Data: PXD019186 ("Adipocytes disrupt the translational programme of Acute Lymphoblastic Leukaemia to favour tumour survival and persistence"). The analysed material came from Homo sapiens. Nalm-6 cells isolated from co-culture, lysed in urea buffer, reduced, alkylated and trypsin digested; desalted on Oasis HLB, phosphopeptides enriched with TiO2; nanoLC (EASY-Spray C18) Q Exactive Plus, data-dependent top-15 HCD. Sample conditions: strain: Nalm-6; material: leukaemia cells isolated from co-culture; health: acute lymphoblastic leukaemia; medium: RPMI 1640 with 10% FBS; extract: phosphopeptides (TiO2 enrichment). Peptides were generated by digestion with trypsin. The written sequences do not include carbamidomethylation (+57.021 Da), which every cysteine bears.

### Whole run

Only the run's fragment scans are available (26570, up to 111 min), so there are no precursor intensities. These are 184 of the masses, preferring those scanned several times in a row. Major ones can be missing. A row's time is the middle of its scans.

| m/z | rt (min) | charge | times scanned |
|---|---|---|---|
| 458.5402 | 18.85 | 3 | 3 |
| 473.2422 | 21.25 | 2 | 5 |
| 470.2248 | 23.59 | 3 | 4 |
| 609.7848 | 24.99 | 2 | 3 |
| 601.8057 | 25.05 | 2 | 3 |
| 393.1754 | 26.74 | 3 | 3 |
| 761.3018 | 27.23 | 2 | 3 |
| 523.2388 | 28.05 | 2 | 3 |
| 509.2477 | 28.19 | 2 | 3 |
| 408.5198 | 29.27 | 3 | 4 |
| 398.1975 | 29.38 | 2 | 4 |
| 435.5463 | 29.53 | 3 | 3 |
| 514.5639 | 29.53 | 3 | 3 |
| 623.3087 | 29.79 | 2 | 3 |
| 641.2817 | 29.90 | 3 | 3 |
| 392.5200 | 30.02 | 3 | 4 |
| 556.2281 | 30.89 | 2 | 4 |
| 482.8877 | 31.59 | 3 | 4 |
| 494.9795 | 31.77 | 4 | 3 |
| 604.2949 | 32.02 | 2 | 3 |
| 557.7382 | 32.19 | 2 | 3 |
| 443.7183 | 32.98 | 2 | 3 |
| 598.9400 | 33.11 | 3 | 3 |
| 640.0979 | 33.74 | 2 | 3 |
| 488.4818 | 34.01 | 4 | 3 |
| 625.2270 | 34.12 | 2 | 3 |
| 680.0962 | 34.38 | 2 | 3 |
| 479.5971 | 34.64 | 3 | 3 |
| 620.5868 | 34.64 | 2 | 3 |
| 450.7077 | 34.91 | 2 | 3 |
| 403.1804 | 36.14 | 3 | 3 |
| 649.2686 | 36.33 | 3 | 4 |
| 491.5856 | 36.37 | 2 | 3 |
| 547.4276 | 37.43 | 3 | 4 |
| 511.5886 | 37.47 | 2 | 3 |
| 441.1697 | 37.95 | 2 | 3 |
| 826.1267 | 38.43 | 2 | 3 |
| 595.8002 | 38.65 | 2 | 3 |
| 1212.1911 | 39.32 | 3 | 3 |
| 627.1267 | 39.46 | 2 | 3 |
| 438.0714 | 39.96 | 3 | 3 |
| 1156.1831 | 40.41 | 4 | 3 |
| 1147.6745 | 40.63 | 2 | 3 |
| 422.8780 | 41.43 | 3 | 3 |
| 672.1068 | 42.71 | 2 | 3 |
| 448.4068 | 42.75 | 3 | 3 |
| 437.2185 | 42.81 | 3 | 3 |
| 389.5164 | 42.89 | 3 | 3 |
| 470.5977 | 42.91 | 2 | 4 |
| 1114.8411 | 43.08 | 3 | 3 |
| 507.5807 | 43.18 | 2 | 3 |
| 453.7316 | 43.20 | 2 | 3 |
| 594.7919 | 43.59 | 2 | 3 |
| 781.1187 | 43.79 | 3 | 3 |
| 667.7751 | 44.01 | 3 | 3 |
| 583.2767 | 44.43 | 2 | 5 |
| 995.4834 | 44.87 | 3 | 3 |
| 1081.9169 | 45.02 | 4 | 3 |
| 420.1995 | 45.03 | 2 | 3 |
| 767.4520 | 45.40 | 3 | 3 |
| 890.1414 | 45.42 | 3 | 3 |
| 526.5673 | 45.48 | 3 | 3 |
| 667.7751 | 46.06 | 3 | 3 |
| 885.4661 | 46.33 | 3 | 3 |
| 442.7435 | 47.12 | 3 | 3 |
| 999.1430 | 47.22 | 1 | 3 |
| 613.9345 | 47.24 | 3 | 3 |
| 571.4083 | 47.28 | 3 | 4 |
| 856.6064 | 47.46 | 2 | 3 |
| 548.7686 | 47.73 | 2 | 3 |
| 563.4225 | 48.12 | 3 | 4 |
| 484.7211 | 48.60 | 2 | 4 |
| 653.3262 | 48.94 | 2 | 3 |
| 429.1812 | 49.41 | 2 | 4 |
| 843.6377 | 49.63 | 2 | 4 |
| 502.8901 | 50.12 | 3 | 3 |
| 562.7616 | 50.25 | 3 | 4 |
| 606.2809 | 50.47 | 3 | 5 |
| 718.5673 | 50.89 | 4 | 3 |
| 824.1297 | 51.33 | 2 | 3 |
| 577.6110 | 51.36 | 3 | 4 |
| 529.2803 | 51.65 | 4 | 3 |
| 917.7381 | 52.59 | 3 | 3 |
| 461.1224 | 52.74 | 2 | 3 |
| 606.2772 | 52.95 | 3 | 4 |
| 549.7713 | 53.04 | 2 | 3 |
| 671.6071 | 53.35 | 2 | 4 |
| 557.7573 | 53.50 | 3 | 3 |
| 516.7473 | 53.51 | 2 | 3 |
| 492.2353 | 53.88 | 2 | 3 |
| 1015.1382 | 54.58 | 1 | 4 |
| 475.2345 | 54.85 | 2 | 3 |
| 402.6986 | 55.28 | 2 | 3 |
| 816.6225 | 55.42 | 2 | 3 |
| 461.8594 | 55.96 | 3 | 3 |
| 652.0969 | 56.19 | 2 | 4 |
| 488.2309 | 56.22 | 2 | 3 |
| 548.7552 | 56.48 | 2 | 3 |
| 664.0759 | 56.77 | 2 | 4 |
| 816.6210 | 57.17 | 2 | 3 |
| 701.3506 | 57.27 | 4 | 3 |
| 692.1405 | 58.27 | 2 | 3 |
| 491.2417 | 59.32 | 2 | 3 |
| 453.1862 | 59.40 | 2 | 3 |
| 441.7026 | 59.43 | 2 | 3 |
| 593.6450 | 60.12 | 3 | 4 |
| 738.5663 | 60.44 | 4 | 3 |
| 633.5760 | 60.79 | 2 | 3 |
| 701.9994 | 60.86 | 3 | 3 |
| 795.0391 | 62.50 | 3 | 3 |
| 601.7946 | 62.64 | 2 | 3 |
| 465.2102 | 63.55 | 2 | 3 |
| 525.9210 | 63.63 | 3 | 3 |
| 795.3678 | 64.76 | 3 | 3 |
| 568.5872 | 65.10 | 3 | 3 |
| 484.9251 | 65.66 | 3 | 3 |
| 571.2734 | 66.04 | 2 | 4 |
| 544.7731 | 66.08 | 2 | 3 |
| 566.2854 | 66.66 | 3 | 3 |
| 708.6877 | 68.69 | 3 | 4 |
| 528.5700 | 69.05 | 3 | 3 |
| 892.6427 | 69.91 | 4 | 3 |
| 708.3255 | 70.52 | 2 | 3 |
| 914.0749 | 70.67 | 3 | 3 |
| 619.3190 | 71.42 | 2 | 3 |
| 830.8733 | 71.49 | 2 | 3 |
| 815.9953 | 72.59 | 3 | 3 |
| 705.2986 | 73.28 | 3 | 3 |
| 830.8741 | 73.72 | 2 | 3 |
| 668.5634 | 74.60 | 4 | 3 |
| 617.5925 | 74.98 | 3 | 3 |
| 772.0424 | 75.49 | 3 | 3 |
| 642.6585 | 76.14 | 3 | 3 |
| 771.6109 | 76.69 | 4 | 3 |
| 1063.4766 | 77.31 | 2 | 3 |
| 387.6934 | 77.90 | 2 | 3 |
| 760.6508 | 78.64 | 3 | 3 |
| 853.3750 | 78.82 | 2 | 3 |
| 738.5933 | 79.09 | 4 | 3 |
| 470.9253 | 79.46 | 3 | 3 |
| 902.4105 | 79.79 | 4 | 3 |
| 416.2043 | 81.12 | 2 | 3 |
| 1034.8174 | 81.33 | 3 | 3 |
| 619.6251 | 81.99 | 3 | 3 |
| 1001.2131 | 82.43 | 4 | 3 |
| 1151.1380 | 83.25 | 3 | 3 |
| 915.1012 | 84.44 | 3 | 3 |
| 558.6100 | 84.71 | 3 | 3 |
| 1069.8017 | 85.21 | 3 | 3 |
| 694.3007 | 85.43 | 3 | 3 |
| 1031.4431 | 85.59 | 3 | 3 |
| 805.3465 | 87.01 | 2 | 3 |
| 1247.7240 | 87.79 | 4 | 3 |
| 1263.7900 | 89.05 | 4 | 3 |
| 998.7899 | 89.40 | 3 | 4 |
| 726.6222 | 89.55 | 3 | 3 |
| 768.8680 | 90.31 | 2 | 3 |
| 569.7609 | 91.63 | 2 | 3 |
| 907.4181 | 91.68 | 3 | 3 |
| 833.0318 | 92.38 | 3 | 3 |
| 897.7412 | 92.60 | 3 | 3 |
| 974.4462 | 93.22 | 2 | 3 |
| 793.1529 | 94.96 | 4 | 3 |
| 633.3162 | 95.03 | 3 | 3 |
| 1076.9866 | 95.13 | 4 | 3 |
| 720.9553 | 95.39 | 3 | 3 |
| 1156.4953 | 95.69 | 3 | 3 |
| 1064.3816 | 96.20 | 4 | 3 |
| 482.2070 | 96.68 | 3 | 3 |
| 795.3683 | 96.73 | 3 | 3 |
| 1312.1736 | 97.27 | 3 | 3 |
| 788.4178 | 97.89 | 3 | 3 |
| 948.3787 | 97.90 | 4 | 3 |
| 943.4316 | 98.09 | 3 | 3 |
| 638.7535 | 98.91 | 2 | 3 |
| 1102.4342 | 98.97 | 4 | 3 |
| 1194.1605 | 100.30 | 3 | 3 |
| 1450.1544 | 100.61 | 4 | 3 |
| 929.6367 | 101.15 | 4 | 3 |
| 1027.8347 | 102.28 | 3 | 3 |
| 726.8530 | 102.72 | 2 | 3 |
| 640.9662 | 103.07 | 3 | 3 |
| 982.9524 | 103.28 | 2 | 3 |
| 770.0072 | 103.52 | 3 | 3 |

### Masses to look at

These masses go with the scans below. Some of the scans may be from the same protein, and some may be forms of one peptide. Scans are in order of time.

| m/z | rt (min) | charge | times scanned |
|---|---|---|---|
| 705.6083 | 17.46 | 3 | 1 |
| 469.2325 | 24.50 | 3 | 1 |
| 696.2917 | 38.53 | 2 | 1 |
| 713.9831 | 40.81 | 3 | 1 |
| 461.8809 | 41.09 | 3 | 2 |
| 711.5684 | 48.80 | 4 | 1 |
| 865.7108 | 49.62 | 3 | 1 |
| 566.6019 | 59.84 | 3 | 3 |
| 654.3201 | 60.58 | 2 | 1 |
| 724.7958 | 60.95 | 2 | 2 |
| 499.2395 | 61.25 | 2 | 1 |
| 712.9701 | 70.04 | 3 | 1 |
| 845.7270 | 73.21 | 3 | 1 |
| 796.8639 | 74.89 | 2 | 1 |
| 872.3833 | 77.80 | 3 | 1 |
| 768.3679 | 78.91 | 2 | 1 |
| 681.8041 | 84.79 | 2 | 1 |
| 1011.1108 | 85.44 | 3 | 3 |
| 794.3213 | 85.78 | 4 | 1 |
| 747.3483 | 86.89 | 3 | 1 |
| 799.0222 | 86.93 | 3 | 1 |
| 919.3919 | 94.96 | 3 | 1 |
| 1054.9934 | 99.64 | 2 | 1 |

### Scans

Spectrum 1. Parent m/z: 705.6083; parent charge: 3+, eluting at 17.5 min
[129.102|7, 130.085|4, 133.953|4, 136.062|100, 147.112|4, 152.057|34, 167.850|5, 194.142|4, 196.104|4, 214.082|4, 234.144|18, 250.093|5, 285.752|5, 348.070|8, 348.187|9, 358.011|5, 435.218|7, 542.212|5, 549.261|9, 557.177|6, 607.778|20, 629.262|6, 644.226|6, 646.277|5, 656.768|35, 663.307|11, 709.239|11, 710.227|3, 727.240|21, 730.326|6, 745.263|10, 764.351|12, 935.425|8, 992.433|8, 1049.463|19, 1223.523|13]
Peak assignments: 147.112 -> y1, 234.144 -> y2, 348.187 -> y3, 435.218 -> y4, 549.261 -> y5, 663.307 -> y6, 764.351 -> y7, 935.425 -> y9, 992.433 -> y10, 1049.463 -> y11, 1223.523 -> y13, 557.177 -> b5, 745.263 -> b7, 129.102 -> y1-H2O, 130.085 -> y1-NH3, 646.277 -> y6-NH3, 727.240 -> b7-H2O
Peptide call: KM[Oxidation]S[Phospho]GGSTM[Oxidation]SSGGGNTNNSNSK (confidence 0.85) / KM[Oxidation]SGGS[Phospho]TM[Oxidation]SSGGGNTNNSNSK (confidence 0.10)
The peaks do not settle the modification site.
Protein: LIM domain-binding protein 1 (LDB1, Q86U70)

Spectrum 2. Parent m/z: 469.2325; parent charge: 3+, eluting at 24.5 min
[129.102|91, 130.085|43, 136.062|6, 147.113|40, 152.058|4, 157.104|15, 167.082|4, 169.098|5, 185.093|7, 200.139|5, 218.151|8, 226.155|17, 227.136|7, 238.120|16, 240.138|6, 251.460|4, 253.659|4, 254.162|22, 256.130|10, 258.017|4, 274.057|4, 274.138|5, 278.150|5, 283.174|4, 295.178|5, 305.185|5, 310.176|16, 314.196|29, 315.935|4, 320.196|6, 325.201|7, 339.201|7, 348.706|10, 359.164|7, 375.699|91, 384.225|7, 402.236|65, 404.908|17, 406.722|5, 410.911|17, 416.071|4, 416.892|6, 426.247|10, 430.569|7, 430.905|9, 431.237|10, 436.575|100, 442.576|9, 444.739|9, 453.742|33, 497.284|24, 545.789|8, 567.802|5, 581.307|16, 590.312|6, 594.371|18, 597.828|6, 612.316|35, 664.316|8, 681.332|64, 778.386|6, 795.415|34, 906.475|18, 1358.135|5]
Peak assignments: 147.113 -> y1, 218.151 -> y2, 305.185 -> y3, 402.236 -> y4, 314.196 -> y6++, 254.162 -> b2, 325.201 -> b3, 426.247 -> b4, 497.284 -> b5, 612.316 -> b6, 129.102 -> y1-H2O, 130.085 -> y1-NH3, 200.139 -> y2-H2O, 384.225 -> y4-H2O, 348.706 -> y7-H3PO4++, 240.138 -> b5-H2O++, 681.332 -> b7-H3PO4, 778.386 -> b8-H3PO4, 906.475 -> b9-H3PO4, 453.742 -> b9-H3PO4++, 545.789 -> b11-H3PO4++, 581.307 -> b12-H3PO4++, 436.575 -> precursor-H3PO4+++, 167.082 -> int. PS-H2O, 169.098 -> int. PA, 185.093 -> int. PS, 226.155 -> int. PK, 238.120 -> int. PSA-H2O, 256.130 -> int. PSA
Peptide call: RPATADS[Phospho]PKPSAK (confidence 0.99)
Protein: Protein ENL (MLLT1, Q03111)

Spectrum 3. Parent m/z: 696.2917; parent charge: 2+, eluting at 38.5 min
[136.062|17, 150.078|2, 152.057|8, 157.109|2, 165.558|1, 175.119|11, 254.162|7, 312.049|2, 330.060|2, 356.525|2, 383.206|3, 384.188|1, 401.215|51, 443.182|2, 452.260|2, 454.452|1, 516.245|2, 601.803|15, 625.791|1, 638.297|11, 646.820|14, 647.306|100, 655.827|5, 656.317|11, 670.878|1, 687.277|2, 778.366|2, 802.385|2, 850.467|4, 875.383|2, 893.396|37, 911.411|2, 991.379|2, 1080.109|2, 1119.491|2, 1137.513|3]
Peak assignments: 175.119 -> y1, 401.215 -> y3, 516.245 -> y4, 254.162 -> b2, 452.260 -> b4, 991.379 -> b8, 157.109 -> y1-H2O, 383.206 -> y3-H2O, 384.188 -> y3-NH3, 1137.513 -> y10-H3PO4, 778.366 -> b7-H3PO4, 893.396 -> b8-H3PO4, 1119.491 -> b10-H3PO4, 647.306 -> precursor-H3PO4++
Peptide call: RPPTPCS[Phospho]DPER (confidence 0.95)
Protein: HIRA-interacting protein 3 (HIRIP3, Q9BW71)

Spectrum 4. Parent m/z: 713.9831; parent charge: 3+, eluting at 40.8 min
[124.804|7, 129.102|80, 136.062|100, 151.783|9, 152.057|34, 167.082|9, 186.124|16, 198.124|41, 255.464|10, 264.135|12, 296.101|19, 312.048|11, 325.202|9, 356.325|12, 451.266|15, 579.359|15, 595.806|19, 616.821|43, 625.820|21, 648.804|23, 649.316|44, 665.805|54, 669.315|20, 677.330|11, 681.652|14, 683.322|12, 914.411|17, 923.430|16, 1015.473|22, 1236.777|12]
Peak assignments: 669.315 -> y6, 914.411 -> y9, 1015.473 -> y10, 648.804 -> y13++, 296.101 -> b2, 677.330 -> b6, 129.102 -> y1-H2O, 683.322 -> y14-H3PO4++, 198.124 -> b2-H3PO4, 451.266 -> b5-H3PO4, 579.359 -> b6-H3PO4
Peptide call: KS[Phospho]PVGKS[Phospho]PPSTGSTYGSSQK (confidence 0.85)
Protein: Thyroid hormone receptor-associated protein 3 (THRAP3, Q9Y2W1)

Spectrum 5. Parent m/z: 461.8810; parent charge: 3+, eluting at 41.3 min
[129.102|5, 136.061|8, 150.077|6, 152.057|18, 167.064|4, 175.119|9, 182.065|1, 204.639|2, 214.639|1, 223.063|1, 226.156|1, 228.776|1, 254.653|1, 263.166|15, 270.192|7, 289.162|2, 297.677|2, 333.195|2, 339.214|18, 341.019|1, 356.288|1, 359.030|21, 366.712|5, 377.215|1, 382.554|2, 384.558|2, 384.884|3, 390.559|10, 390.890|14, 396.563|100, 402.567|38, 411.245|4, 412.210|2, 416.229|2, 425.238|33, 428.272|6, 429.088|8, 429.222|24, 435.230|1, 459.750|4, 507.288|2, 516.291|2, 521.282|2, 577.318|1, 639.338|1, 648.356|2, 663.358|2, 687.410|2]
Peak assignments: 175.119 -> y1, 428.272 -> y3, 214.639 -> y3++, 263.166 -> y4++, 270.192 -> b2, 411.245 -> y3-NH3, 254.653 -> y4-NH3++, 333.195 -> y6-H3PO4++, 425.238 -> y8-H3PO4++, 339.214 -> b3-H3PO4, 429.222 -> precursor-H3PO4+++
Peptide call: RLS[Phospho]PSAS[Phospho]PPRR (confidence 0.98)
Protein: Serine/arginine repetitive matrix protein 1 (SRRM1, Q8IYB3)

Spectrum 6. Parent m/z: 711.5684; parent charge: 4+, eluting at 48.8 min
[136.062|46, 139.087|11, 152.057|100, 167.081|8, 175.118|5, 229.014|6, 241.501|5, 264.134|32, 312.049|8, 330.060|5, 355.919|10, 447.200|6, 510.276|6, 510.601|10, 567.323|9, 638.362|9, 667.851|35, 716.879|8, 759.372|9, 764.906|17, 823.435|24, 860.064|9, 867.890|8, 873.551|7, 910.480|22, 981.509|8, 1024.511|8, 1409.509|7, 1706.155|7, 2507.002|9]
Peak assignments: 175.118 -> y1, 567.323 -> y4, 638.362 -> y5, 823.435 -> y8, 910.480 -> y9, 981.509 -> y10, 860.064 -> y26+++, 167.081 -> b2-H3PO4, 264.134 -> b3-H3PO4
Peptide call: S[Phospho]PPSTGSTYGSSQKEESAASGGAAYTKR picked at isotope +1 (confidence 0.80)
Protein: Thyroid hormone receptor-associated protein 3 (THRAP3, Q9Y2W1), if the peptide is right

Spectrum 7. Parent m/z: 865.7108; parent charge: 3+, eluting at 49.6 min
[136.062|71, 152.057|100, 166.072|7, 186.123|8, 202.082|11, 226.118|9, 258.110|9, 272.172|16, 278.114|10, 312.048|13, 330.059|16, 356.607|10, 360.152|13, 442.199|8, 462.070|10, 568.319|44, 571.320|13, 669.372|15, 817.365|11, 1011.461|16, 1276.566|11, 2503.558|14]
Peak assignments: 272.172 -> y2, 568.319 -> y5, 669.372 -> y6, 360.152 -> b4, 442.199 -> b5-NH3
Peptide call: SASNVPS[Phospho]GKSTDEEEEAQTPQAPR (confidence 0.25) / SASNVPSGKS[Phospho]TDEEEEAQTPQAPR (confidence 0.20) / SASNVPSGKST[Phospho]DEEEEAQTPQAPR (confidence 0.10)
The peaks do not settle the modification site.
Protein: REST corepressor 3 (RCOR3, Q9P2K3), if the peptide is right

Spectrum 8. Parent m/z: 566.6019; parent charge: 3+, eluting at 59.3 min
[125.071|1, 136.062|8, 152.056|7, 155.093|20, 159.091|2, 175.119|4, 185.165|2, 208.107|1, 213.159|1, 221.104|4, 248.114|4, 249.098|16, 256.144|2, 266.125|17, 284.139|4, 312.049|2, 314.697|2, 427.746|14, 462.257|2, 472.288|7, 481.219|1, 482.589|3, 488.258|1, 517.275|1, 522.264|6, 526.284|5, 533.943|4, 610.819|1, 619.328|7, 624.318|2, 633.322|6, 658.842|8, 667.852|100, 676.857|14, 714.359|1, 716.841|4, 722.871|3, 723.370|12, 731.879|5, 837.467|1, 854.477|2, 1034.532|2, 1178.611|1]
Peak assignments: 175.119 -> y1, 472.288 -> y4, 314.697 -> y5++, 854.477 -> y7, 427.746 -> y7++, 716.841 -> y11++, 266.125 -> b2, 462.257 -> y8-H3PO4++, 526.284 -> y9-H3PO4++, 619.328 -> y10-H3PO4++, 667.852 -> y11-H3PO4++, 731.879 -> y12-H3PO4++, 248.114 -> b2-H2O, 249.098 -> b2-NH3, 533.943 -> precursor-H3PO4+++, 256.144 -> int. PW-CO, 284.139 -> int. PW, 159.091 -> imm W
Peptide call: HQPWQS[Phospho]PERPLSR (confidence 0.99)
Protein: Zinc phosphodiesterase ELAC protein 2 (ELAC2, Q9BQ52)

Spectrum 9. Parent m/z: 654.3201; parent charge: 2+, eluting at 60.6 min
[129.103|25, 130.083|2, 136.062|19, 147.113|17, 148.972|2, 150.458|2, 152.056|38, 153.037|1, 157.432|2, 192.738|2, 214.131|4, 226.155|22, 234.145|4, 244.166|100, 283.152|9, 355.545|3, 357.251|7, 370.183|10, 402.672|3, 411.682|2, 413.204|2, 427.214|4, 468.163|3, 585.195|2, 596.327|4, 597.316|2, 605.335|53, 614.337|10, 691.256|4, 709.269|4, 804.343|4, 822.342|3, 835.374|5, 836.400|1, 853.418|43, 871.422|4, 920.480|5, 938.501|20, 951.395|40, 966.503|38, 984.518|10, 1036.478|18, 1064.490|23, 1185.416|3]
Peak assignments: 147.113 -> y1, 244.166 -> y2, 357.251 -> y3, 214.131 -> b2, 468.163 -> b4, 709.269 -> b7, 822.342 -> b8, 411.682 -> b8++, 951.395 -> b9, 1064.490 -> b10, 129.103 -> y1-H2O, 226.155 -> y2-H2O, 283.152 -> b3-H2O, 370.183 -> b4-H3PO4, 691.256 -> b7-H2O, 804.343 -> b8-H2O, 402.672 -> b8-H2O++, 853.418 -> b9-H3PO4, 427.214 -> b9-H3PO4++, 966.503 -> b10-H3PO4, 605.335 -> precursor-H3PO4++
Peptide call: RGSS[Phospho]PGSLEIPK (confidence 0.55) / RGS[Phospho]SPGSLEIPK (confidence 0.45)
The peaks do not settle the modification site.
Protein: Ral GTPase-activating protein subunit alpha-1 (RALGAPA1, Q6GYQ0)

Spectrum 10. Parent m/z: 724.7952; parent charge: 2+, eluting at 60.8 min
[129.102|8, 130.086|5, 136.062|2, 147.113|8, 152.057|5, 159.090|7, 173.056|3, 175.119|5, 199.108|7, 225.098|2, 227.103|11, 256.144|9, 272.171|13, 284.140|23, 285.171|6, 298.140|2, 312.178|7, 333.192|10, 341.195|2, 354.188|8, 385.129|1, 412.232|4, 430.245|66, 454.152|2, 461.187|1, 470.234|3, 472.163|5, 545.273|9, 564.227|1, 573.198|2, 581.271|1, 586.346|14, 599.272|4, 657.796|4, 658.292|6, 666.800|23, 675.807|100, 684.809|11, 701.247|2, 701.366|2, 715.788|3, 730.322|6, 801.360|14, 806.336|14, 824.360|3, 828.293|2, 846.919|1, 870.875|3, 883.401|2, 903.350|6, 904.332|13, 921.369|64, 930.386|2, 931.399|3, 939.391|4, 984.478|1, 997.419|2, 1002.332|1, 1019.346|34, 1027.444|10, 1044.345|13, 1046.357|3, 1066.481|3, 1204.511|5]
Peak assignments: 147.113 -> y1, 333.192 -> y2, 430.245 -> y3, 545.273 -> y4, 997.419 -> y8, 1019.346 -> b8, 129.102 -> y1-H2O, 130.086 -> y1-NH3, 412.232 -> y3-H2O, 354.188 -> b3-H3PO4, 806.336 -> b7-H3PO4, 921.369 -> b8-H3PO4, 461.187 -> b8-H3PO4++, 1204.511 -> b10-H3PO4, 675.807 -> precursor-H3PO4++, 715.788 -> precursor-H2O++, 256.144 -> int. PW-CO, 284.140 -> int. PW, 159.090 -> imm W
Peptide call: RQS[Phospho]SSYDDPWK (confidence 0.85) / RQSS[Phospho]SYDDPWK (confidence 0.05) / RQSSS[Phospho]YDDPWK (confidence 0.05)
The peaks do not settle the modification site.
Protein: RalBP1-associated Eps domain-containing protein 1 (REPS1, Q96D71)

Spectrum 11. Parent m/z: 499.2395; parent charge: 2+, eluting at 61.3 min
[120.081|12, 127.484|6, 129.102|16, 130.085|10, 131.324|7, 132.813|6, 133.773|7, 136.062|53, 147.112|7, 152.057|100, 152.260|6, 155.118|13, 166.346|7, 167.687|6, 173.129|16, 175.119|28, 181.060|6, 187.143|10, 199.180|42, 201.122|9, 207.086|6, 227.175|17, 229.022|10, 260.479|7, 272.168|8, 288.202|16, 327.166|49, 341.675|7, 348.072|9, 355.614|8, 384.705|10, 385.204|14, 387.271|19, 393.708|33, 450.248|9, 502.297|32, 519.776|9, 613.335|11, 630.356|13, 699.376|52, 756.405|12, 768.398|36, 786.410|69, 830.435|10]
Peak assignments: 175.119 -> y1, 288.202 -> y2, 387.271 -> y3, 502.297 -> y4, 630.356 -> y5, 201.122 -> b2, 613.335 -> y5-NH3, 699.376 -> y6-H3PO4, 786.410 -> y7-H3PO4, 393.708 -> y7-H3PO4++, 173.129 -> a2, 450.248 -> precursor-H3PO4++
Peptide call: LSS[Phospho]QDVLR (confidence 0.99)
Protein: Histone acetyltransferase KAT6A (KAT6A, Q92794)

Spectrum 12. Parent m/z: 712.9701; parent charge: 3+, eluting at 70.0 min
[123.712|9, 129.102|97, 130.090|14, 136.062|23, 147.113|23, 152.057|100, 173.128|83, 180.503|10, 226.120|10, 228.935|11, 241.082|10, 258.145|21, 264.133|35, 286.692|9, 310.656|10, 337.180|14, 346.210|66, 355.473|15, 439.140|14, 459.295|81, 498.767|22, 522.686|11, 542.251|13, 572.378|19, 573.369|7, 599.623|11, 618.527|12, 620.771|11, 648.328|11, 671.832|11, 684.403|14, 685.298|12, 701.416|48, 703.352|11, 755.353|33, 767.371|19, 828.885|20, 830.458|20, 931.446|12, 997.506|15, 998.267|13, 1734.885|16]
Peak assignments: 147.113 -> y1, 346.210 -> y3, 459.295 -> y4, 572.378 -> y5, 286.692 -> y5++, 701.416 -> y6, 830.458 -> y7, 129.102 -> y1-H2O, 258.145 -> y2-NH3, 684.403 -> y6-NH3, 173.128 -> a2
Peptide call: SLKES[Phospho]EQES[Phospho]EEEILAQK (confidence 0.35) / S[Phospho]LKESEQES[Phospho]EEEILAQK (confidence 0.35) / S[Phospho]LKES[Phospho]EQESEEEILAQK (confidence 0.20)
The peaks do not settle the modification site.
Protein: HIRA-interacting protein 3 (HIRIP3, Q9BW71)

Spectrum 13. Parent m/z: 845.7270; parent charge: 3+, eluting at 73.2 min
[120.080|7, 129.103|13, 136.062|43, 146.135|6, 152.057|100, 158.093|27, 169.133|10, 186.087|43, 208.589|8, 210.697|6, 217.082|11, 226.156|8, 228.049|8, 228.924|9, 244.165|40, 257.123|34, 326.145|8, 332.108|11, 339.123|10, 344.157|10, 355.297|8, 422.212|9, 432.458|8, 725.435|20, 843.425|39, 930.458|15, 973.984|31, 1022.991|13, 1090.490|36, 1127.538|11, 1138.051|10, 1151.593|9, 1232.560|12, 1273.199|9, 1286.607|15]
Peak assignments: 244.165 -> y2, 843.425 -> y9, 422.212 -> y9++, 930.458 -> y10, 1090.490 -> y11, 1286.607 -> y13, 1022.991 -> y19++, 186.087 -> b2, 257.123 -> b3, 344.157 -> b4, 129.103 -> y1-H2O, 226.156 -> y2-H2O, 973.984 -> y19-H3PO4++, 326.145 -> b4-H2O, 1151.593 -> b11-H3PO4, 1232.560 -> b11-NH3, 158.093 -> a2, 217.082 -> int. SE, 120.080 -> imm F
Peptide call: NAASFPLRS[Phospho]PQPVCSPAGSEGTPK (confidence 0.90)
Protein: Nipped-B-like protein (NIPBL, Q6KC79)

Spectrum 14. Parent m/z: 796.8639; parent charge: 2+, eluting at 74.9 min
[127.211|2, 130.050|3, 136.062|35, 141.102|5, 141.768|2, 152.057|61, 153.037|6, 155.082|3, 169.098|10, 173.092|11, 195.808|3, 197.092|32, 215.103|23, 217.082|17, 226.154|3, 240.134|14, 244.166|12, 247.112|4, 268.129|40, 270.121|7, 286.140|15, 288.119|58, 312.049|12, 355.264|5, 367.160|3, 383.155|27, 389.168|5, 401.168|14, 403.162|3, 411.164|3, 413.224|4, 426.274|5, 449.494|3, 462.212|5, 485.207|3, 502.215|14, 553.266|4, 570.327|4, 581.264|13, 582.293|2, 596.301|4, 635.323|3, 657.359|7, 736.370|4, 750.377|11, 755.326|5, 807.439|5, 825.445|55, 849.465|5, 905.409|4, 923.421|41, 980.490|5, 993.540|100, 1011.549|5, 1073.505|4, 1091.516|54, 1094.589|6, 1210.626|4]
Peak assignments: 244.166 -> y2, 411.164 -> y3, 581.264 -> y5, 755.326 -> y7, 923.421 -> y9, 462.212 -> y9++, 1091.516 -> y11, 215.103 -> b2, 286.140 -> b3, 401.168 -> b4, 502.215 -> b5, 226.154 -> y2-H2O, 426.274 -> y4-H3PO4, 570.327 -> y6-H3PO4, 657.359 -> y7-H3PO4, 825.445 -> y9-H3PO4, 905.409 -> y9-H2O, 413.224 -> y9-H3PO4++, 993.540 -> y11-H3PO4, 1073.505 -> y11-H2O, 1094.589 -> y12-H3PO4, 197.092 -> b2-H2O, 268.129 -> b3-H2O, 383.155 -> b4-H2O, 141.102 -> int. PA-CO, 155.082 -> int. TA-H2O, 169.098 -> int. PA, 173.092 -> int. TA, 217.082 -> int. DT, 240.134 -> int. APA, 288.119 -> int. TAD, 389.168 -> int. TADT
Peptide call: [Acetyl]-ATADTPAPASSGLS[Phospho]PK (confidence 0.99)
Protein: Zinc finger C3H1 domain-containing protein (ZFC3H1, O60293)

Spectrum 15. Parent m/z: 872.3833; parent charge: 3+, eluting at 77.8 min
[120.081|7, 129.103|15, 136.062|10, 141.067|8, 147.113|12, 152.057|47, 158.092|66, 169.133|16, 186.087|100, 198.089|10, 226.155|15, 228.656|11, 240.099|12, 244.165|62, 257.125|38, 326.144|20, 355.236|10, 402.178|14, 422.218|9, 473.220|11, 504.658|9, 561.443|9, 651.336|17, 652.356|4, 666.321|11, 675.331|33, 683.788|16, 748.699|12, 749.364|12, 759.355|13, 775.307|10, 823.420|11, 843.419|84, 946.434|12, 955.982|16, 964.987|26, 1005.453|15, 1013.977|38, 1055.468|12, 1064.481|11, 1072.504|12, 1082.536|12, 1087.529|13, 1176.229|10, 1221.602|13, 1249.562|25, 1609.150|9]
Compared with scan 13, the neutral mass is about 79.97 Da heavier. Recurring here: that scan's b2, b3, y2, y9 and y9++.
Peak assignments: 147.113 -> y1, 244.165 -> y2, 675.331 -> y7, 843.419 -> y9, 422.218 -> y9++, 683.788 -> y13++, 186.087 -> b2, 257.125 -> b3, 1249.562 -> b11, 129.103 -> y1-H2O, 226.155 -> y2-H2O, 1013.977 -> y19-H3PO4++, 240.099 -> b3-NH3, 326.144 -> b4-H2O, 473.220 -> b5-H2O, 158.092 -> a2, 759.355 -> int. PLRS[Phospho]PQ, 120.081 -> imm F
Peptide call: NAASFPLRS[Phospho]PQPVCS[Phospho]PAGSEGTPK (confidence 0.90)
Protein: Nipped-B-like protein (NIPBL, Q6KC79)

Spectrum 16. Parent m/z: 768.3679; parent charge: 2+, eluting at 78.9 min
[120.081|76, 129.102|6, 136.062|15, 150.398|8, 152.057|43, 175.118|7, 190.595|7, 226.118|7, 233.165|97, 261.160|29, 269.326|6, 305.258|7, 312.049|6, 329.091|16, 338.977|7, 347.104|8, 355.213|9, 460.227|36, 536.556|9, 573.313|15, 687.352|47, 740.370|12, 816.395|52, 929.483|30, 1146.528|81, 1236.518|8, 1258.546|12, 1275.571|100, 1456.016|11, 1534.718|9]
Peak assignments: 175.118 -> y1, 460.227 -> y4, 573.313 -> y5, 687.352 -> y6, 816.395 -> y7, 929.483 -> y8, 1146.528 -> y10, 1275.571 -> y11, 261.160 -> b2, 1258.546 -> y11-NH3, 233.165 -> a2, 329.091 -> int. EGC-H2O, 347.104 -> int. EGC, 120.081 -> imm F
Peptide call: FIEGCLENLGNNR (confidence 0.99)
Protein: Ubiquitin carboxyl-terminal hydrolase 34 (USP34, Q70CQ2)

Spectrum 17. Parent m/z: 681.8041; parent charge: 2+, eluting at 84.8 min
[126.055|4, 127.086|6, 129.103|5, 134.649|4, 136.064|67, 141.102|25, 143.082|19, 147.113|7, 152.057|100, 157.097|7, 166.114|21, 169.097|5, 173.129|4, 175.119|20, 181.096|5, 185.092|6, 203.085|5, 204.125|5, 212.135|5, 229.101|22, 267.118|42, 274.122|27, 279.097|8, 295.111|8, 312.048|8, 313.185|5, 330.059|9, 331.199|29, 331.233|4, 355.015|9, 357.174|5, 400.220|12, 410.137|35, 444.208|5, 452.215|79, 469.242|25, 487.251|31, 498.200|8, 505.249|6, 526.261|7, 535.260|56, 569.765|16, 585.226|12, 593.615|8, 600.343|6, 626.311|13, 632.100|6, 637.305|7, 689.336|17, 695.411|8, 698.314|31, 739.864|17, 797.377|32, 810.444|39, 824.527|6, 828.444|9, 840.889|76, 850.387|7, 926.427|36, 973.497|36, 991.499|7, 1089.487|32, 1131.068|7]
Peak assignments: 147.113 -> y1, 331.199 -> y3, 498.200 -> y4, 585.226 -> y5, 698.314 -> y6, 926.427 -> y8, 1089.487 -> y9, 143.082 -> b2, 274.122 -> b3, 129.103 -> y1-H2O, 313.185 -> y3-H2O, 400.220 -> y4-H3PO4, 487.251 -> y5-H3PO4, 600.343 -> y6-H3PO4, 828.444 -> y8-H3PO4, 991.499 -> y9-H3PO4, 410.137 -> int. MYD
Peptide call: AAMYDIISS[Phospho]PSK (confidence 0.95)
Protein: Nipped-B-like protein (NIPBL, Q6KC79)

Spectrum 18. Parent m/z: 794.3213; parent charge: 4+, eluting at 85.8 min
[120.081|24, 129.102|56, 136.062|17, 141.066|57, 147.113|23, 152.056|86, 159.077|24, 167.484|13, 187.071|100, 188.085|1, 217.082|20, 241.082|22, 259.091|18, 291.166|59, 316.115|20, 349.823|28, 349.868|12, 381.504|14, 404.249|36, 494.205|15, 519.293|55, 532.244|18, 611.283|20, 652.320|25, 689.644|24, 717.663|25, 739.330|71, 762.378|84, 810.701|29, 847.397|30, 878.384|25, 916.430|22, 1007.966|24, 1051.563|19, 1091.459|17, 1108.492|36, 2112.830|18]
Peak assignments: 147.113 -> y1, 291.166 -> y3, 404.249 -> y4, 1051.563 -> y9, 652.320 -> y11++, 847.397 -> y15++, 1007.966 -> y18++, 1091.459 -> y19++, 187.071 -> b2, 316.115 -> b3, 129.102 -> y1-H2O, 159.077 -> a2, 120.081 -> imm F
Peptide call: ADEESDSQMS[Phospho]PSHSSTDDHSNWFIIGSK (confidence 0.75) / ADEESDS[Phospho]QMSPSHSSTDDHSNWFIIGSK (confidence 0.05) / ADEES[Phospho]DSQMSPSHSSTDDHSNWFIIGSK (confidence 0.05)
The peaks do not settle the modification site.
Protein: Transcription factor SPT20 homolog (SUPT20H, Q8NEM7)

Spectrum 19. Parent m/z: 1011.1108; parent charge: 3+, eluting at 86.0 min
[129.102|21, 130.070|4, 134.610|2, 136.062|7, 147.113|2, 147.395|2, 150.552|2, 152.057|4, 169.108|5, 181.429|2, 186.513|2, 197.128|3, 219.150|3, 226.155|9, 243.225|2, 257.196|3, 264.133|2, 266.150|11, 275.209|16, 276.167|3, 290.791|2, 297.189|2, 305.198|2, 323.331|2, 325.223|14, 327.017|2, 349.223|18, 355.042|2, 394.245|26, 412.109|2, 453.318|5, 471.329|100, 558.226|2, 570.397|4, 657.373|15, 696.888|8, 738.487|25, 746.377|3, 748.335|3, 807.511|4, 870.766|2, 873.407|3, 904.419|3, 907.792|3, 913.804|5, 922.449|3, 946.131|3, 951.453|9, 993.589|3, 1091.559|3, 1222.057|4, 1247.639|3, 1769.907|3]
Peak assignments: 147.113 -> y1, 275.209 -> y2, 471.329 -> y4, 570.397 -> y5, 738.487 -> y7, 1091.559 -> y9, 226.155 -> b2, 394.245 -> b4, 129.102 -> y1-H2O, 257.196 -> y2-H2O, 453.318 -> y4-H2O, 807.511 -> y8-H3PO4, 993.589 -> y9-H3PO4, 696.888 -> y13-H3PO4++, 305.198 -> b3-H2O, 657.373 -> b7-H3PO4, 197.128 -> int. PV, 266.150 -> int. PPA, 325.223 -> int. PVK
Peptide call: KPPAPPS[Phospho]PVQS[Phospho]QS[Phospho]PSTNWS[Phospho]PAVPVKK (confidence 0.70) / KPPAPPS[Phospho]PVQSQS[Phospho]PS[Phospho]TNWS[Phospho]PAVPVKK (confidence 0.05)
The peaks do not settle the modification site.
Protein: Serine/arginine repetitive matrix protein 1 (SRRM1, Q8IYB3), if the peptide is right

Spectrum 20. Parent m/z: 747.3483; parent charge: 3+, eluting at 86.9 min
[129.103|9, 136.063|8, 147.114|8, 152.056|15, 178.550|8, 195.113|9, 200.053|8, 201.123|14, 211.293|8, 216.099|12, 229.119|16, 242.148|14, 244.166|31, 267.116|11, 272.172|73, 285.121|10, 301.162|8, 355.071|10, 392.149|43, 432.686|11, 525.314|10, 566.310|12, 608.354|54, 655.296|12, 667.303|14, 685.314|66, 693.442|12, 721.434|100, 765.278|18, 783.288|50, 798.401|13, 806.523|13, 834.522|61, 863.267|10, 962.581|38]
Peak assignments: 272.172 -> y2, 783.288 -> y6, 392.149 -> y6++, 301.162 -> b3, 608.354 -> b6, 721.434 -> b7, 834.522 -> b8, 962.581 -> b9, 525.314 -> b10++, 685.314 -> y6-H3PO4, 765.278 -> y6-H2O, 798.401 -> y7-H3PO4, 693.442 -> a7, 806.523 -> a8, 195.113 -> int. PP, 216.099 -> int. QS, 242.148 -> int. LQ
Peptide call: GSRPPLILQSQS[Phospho]LPCSS[Phospho]PR (confidence 0.65) / GSRPPLILQS[Phospho]QSLPCSS[Phospho]PR (confidence 0.25) / GSRPPLILQSQS[Phospho]LPCS[Phospho]SPR (confidence 0.05)
The peaks do not settle the modification site.
Protein: Nipped-B-like protein (NIPBL, Q6KC79)

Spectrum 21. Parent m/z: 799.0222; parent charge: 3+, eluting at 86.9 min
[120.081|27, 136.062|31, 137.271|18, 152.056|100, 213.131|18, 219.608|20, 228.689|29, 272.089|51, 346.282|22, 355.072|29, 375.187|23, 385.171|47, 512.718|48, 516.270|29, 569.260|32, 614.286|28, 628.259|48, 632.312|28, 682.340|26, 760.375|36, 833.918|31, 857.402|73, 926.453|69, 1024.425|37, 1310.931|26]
Peak assignments: 760.375 -> y7, 1024.425 -> y9, 512.718 -> y9++, 569.260 -> y10++, 516.270 -> b5, 926.453 -> y9-H3PO4, 272.089 -> b3-H2O, 385.171 -> b4-H2O
Peptide call: DSSIIDPGTEQDLPS[Phospho]PENSSVK (confidence 0.55)
Protein: Ubiquitin carboxyl-terminal hydrolase 34 (USP34, Q70CQ2), if the peptide is right

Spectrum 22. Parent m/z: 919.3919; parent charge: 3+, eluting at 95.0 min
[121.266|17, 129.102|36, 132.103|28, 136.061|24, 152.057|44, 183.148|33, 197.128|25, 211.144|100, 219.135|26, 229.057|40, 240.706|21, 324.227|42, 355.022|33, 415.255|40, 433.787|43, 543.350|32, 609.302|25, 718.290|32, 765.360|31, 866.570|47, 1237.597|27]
Peak assignments: 132.103 -> y1, 219.135 -> y2, 415.255 -> y4, 543.350 -> y5, 866.570 -> y8, 433.787 -> y8++, 718.290 -> b6, 324.227 -> int. PIL
Peptide call: SKDEEEDEESDDADDT[Phospho]PILKPVSL (confidence 0.40) / SKDEEEDEES[Phospho]DDADDTPILKPVSL (confidence 0.40) / S[Phospho]KDEEEDEESDDADDTPILKPVSL (confidence 0.05)
The peaks do not settle the modification site.
Protein: Histone acetyltransferase KAT6A (KAT6A, Q92794)

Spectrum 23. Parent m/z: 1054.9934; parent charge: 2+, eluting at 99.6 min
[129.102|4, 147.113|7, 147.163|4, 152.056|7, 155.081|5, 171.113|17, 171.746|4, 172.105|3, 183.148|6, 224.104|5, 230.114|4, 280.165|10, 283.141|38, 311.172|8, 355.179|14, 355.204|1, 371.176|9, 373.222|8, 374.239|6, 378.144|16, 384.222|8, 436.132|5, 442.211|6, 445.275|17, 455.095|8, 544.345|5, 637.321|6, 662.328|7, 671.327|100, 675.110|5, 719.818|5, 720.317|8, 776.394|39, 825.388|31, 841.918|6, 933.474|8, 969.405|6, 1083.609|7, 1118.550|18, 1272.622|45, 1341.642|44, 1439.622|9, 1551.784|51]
Peak assignments: 147.113 -> y1, 374.239 -> y4, 445.275 -> y5, 544.345 -> y6, 933.474 -> y9, 1118.550 -> y11, 1272.622 -> y13, 1439.622 -> y14, 720.317 -> y14++, 825.388 -> y16++, 171.113 -> b2, 129.102 -> y1-H2O, 1341.642 -> y14-H3PO4, 671.327 -> y14-H3PO4++, 1551.784 -> y16-H3PO4, 776.394 -> y16-H3PO4++, 841.918 -> y17-H3PO4++, 311.172 -> b4-H2O, 442.211 -> b5-H2O, 155.081 -> int. PG, 230.114 -> int. AAS, 378.144 -> int. PLS[Phospho]
Peptide call: VAASMPLS[Phospho]PGGQMEEVAGAVK (confidence 0.99)
Protein: Histone-lysine N-methyltransferase 2B (KMT2B, Q9UMN6)

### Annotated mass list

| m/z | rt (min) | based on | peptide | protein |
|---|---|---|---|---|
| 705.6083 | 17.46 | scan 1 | KM[Oxidation]S[Phospho]GGSTM[Oxidation]SSGGGNTNNSNSK (site uncertain) | LDB1 |
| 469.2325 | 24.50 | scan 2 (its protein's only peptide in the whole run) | RPATADS[Phospho]PKPSAK | MLLT1 (rests on one peptide) |
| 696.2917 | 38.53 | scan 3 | RPPTPCS[Phospho]DPER | HIRIP3 |
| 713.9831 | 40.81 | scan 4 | KS[Phospho]PVGKS[Phospho]PPSTGSTYGSSQK | THRAP3 |
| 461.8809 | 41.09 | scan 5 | RLS[Phospho]PSAS[Phospho]PPRR | SRRM1 |
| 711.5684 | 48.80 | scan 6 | S[Phospho]PPSTGSTYGSSQKEESAASGGAAYTKR picked at isotope +1 (uncertain) | THRAP3, if the peptide is right |
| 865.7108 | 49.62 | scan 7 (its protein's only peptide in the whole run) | SASNVPS[Phospho]GKSTDEEEEAQTPQAPR (only a guess) | RCOR3, if the peptide is right (rests on one peptide) |
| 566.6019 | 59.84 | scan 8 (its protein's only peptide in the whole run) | HQPWQS[Phospho]PERPLSR | ELAC2 (rests on one peptide) |
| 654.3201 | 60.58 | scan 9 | RGSS[Phospho]PGSLEIPK (site uncertain) | RALGAPA1 |
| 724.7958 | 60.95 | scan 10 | RQS[Phospho]SSYDDPWK (site uncertain) | REPS1 |
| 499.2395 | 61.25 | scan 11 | LSS[Phospho]QDVLR | KAT6A |
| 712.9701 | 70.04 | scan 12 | SLKES[Phospho]EQES[Phospho]EEEILAQK (site uncertain) | HIRIP3 |
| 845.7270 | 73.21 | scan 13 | NAASFPLRS[Phospho]PQPVCSPAGSEGTPK | NIPBL |
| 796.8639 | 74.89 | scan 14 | [Acetyl]-ATADTPAPASSGLS[Phospho]PK | ZFC3H1 |
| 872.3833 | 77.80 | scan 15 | NAASFPLRS[Phospho]PQPVCS[Phospho]PAGSEGTPK | NIPBL |
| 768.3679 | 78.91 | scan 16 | FIEGCLENLGNNR | USP34 |
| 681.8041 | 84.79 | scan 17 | AAMYDIISS[Phospho]PSK | NIPBL |
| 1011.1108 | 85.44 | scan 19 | KPPAPPS[Phospho]PVQS[Phospho]QS[Phospho]PSTNWS[Phospho]PAVPVKK (uncertain) | SRRM1, if the peptide is right |
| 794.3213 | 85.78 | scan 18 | ADEESDSQMS[Phospho]PSHSSTDDHSNWFIIGSK (site uncertain) | SUPT20H |
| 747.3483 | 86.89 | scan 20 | GSRPPLILQSQS[Phospho]LPCSS[Phospho]PR (site uncertain) | NIPBL |
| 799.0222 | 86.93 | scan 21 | DSSIIDPGTEQDLPS[Phospho]PENSSVK (uncertain) | USP34, if the peptide is right |
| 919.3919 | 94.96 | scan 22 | SKDEEEDEESDDADDT[Phospho]PILKPVSL (site uncertain) | KAT6A |
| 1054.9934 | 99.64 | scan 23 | VAASMPLS[Phospho]PGGQMEEVAGAVK | KMT2B |

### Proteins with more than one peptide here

- Scans 3 and 12: 2 peptides of HIRA-interacting protein 3 (HIRIP3, Q9BW71). These scans cover residues 81-91 and 219-235 of its 556 residues.
- Scans 11 and 22: 2 peptides of Histone acetyltransferase KAT6A (KAT6A, Q92794). These scans cover residues 1088-1095 and 1104-1127 of its 2004 residues.
- Scans 13, 15, 17 and 20: 3 peptides of Nipped-B-like protein (NIPBL, Q6KC79). These scans cover residues 266-308 and 342-353 of its 2804 residues.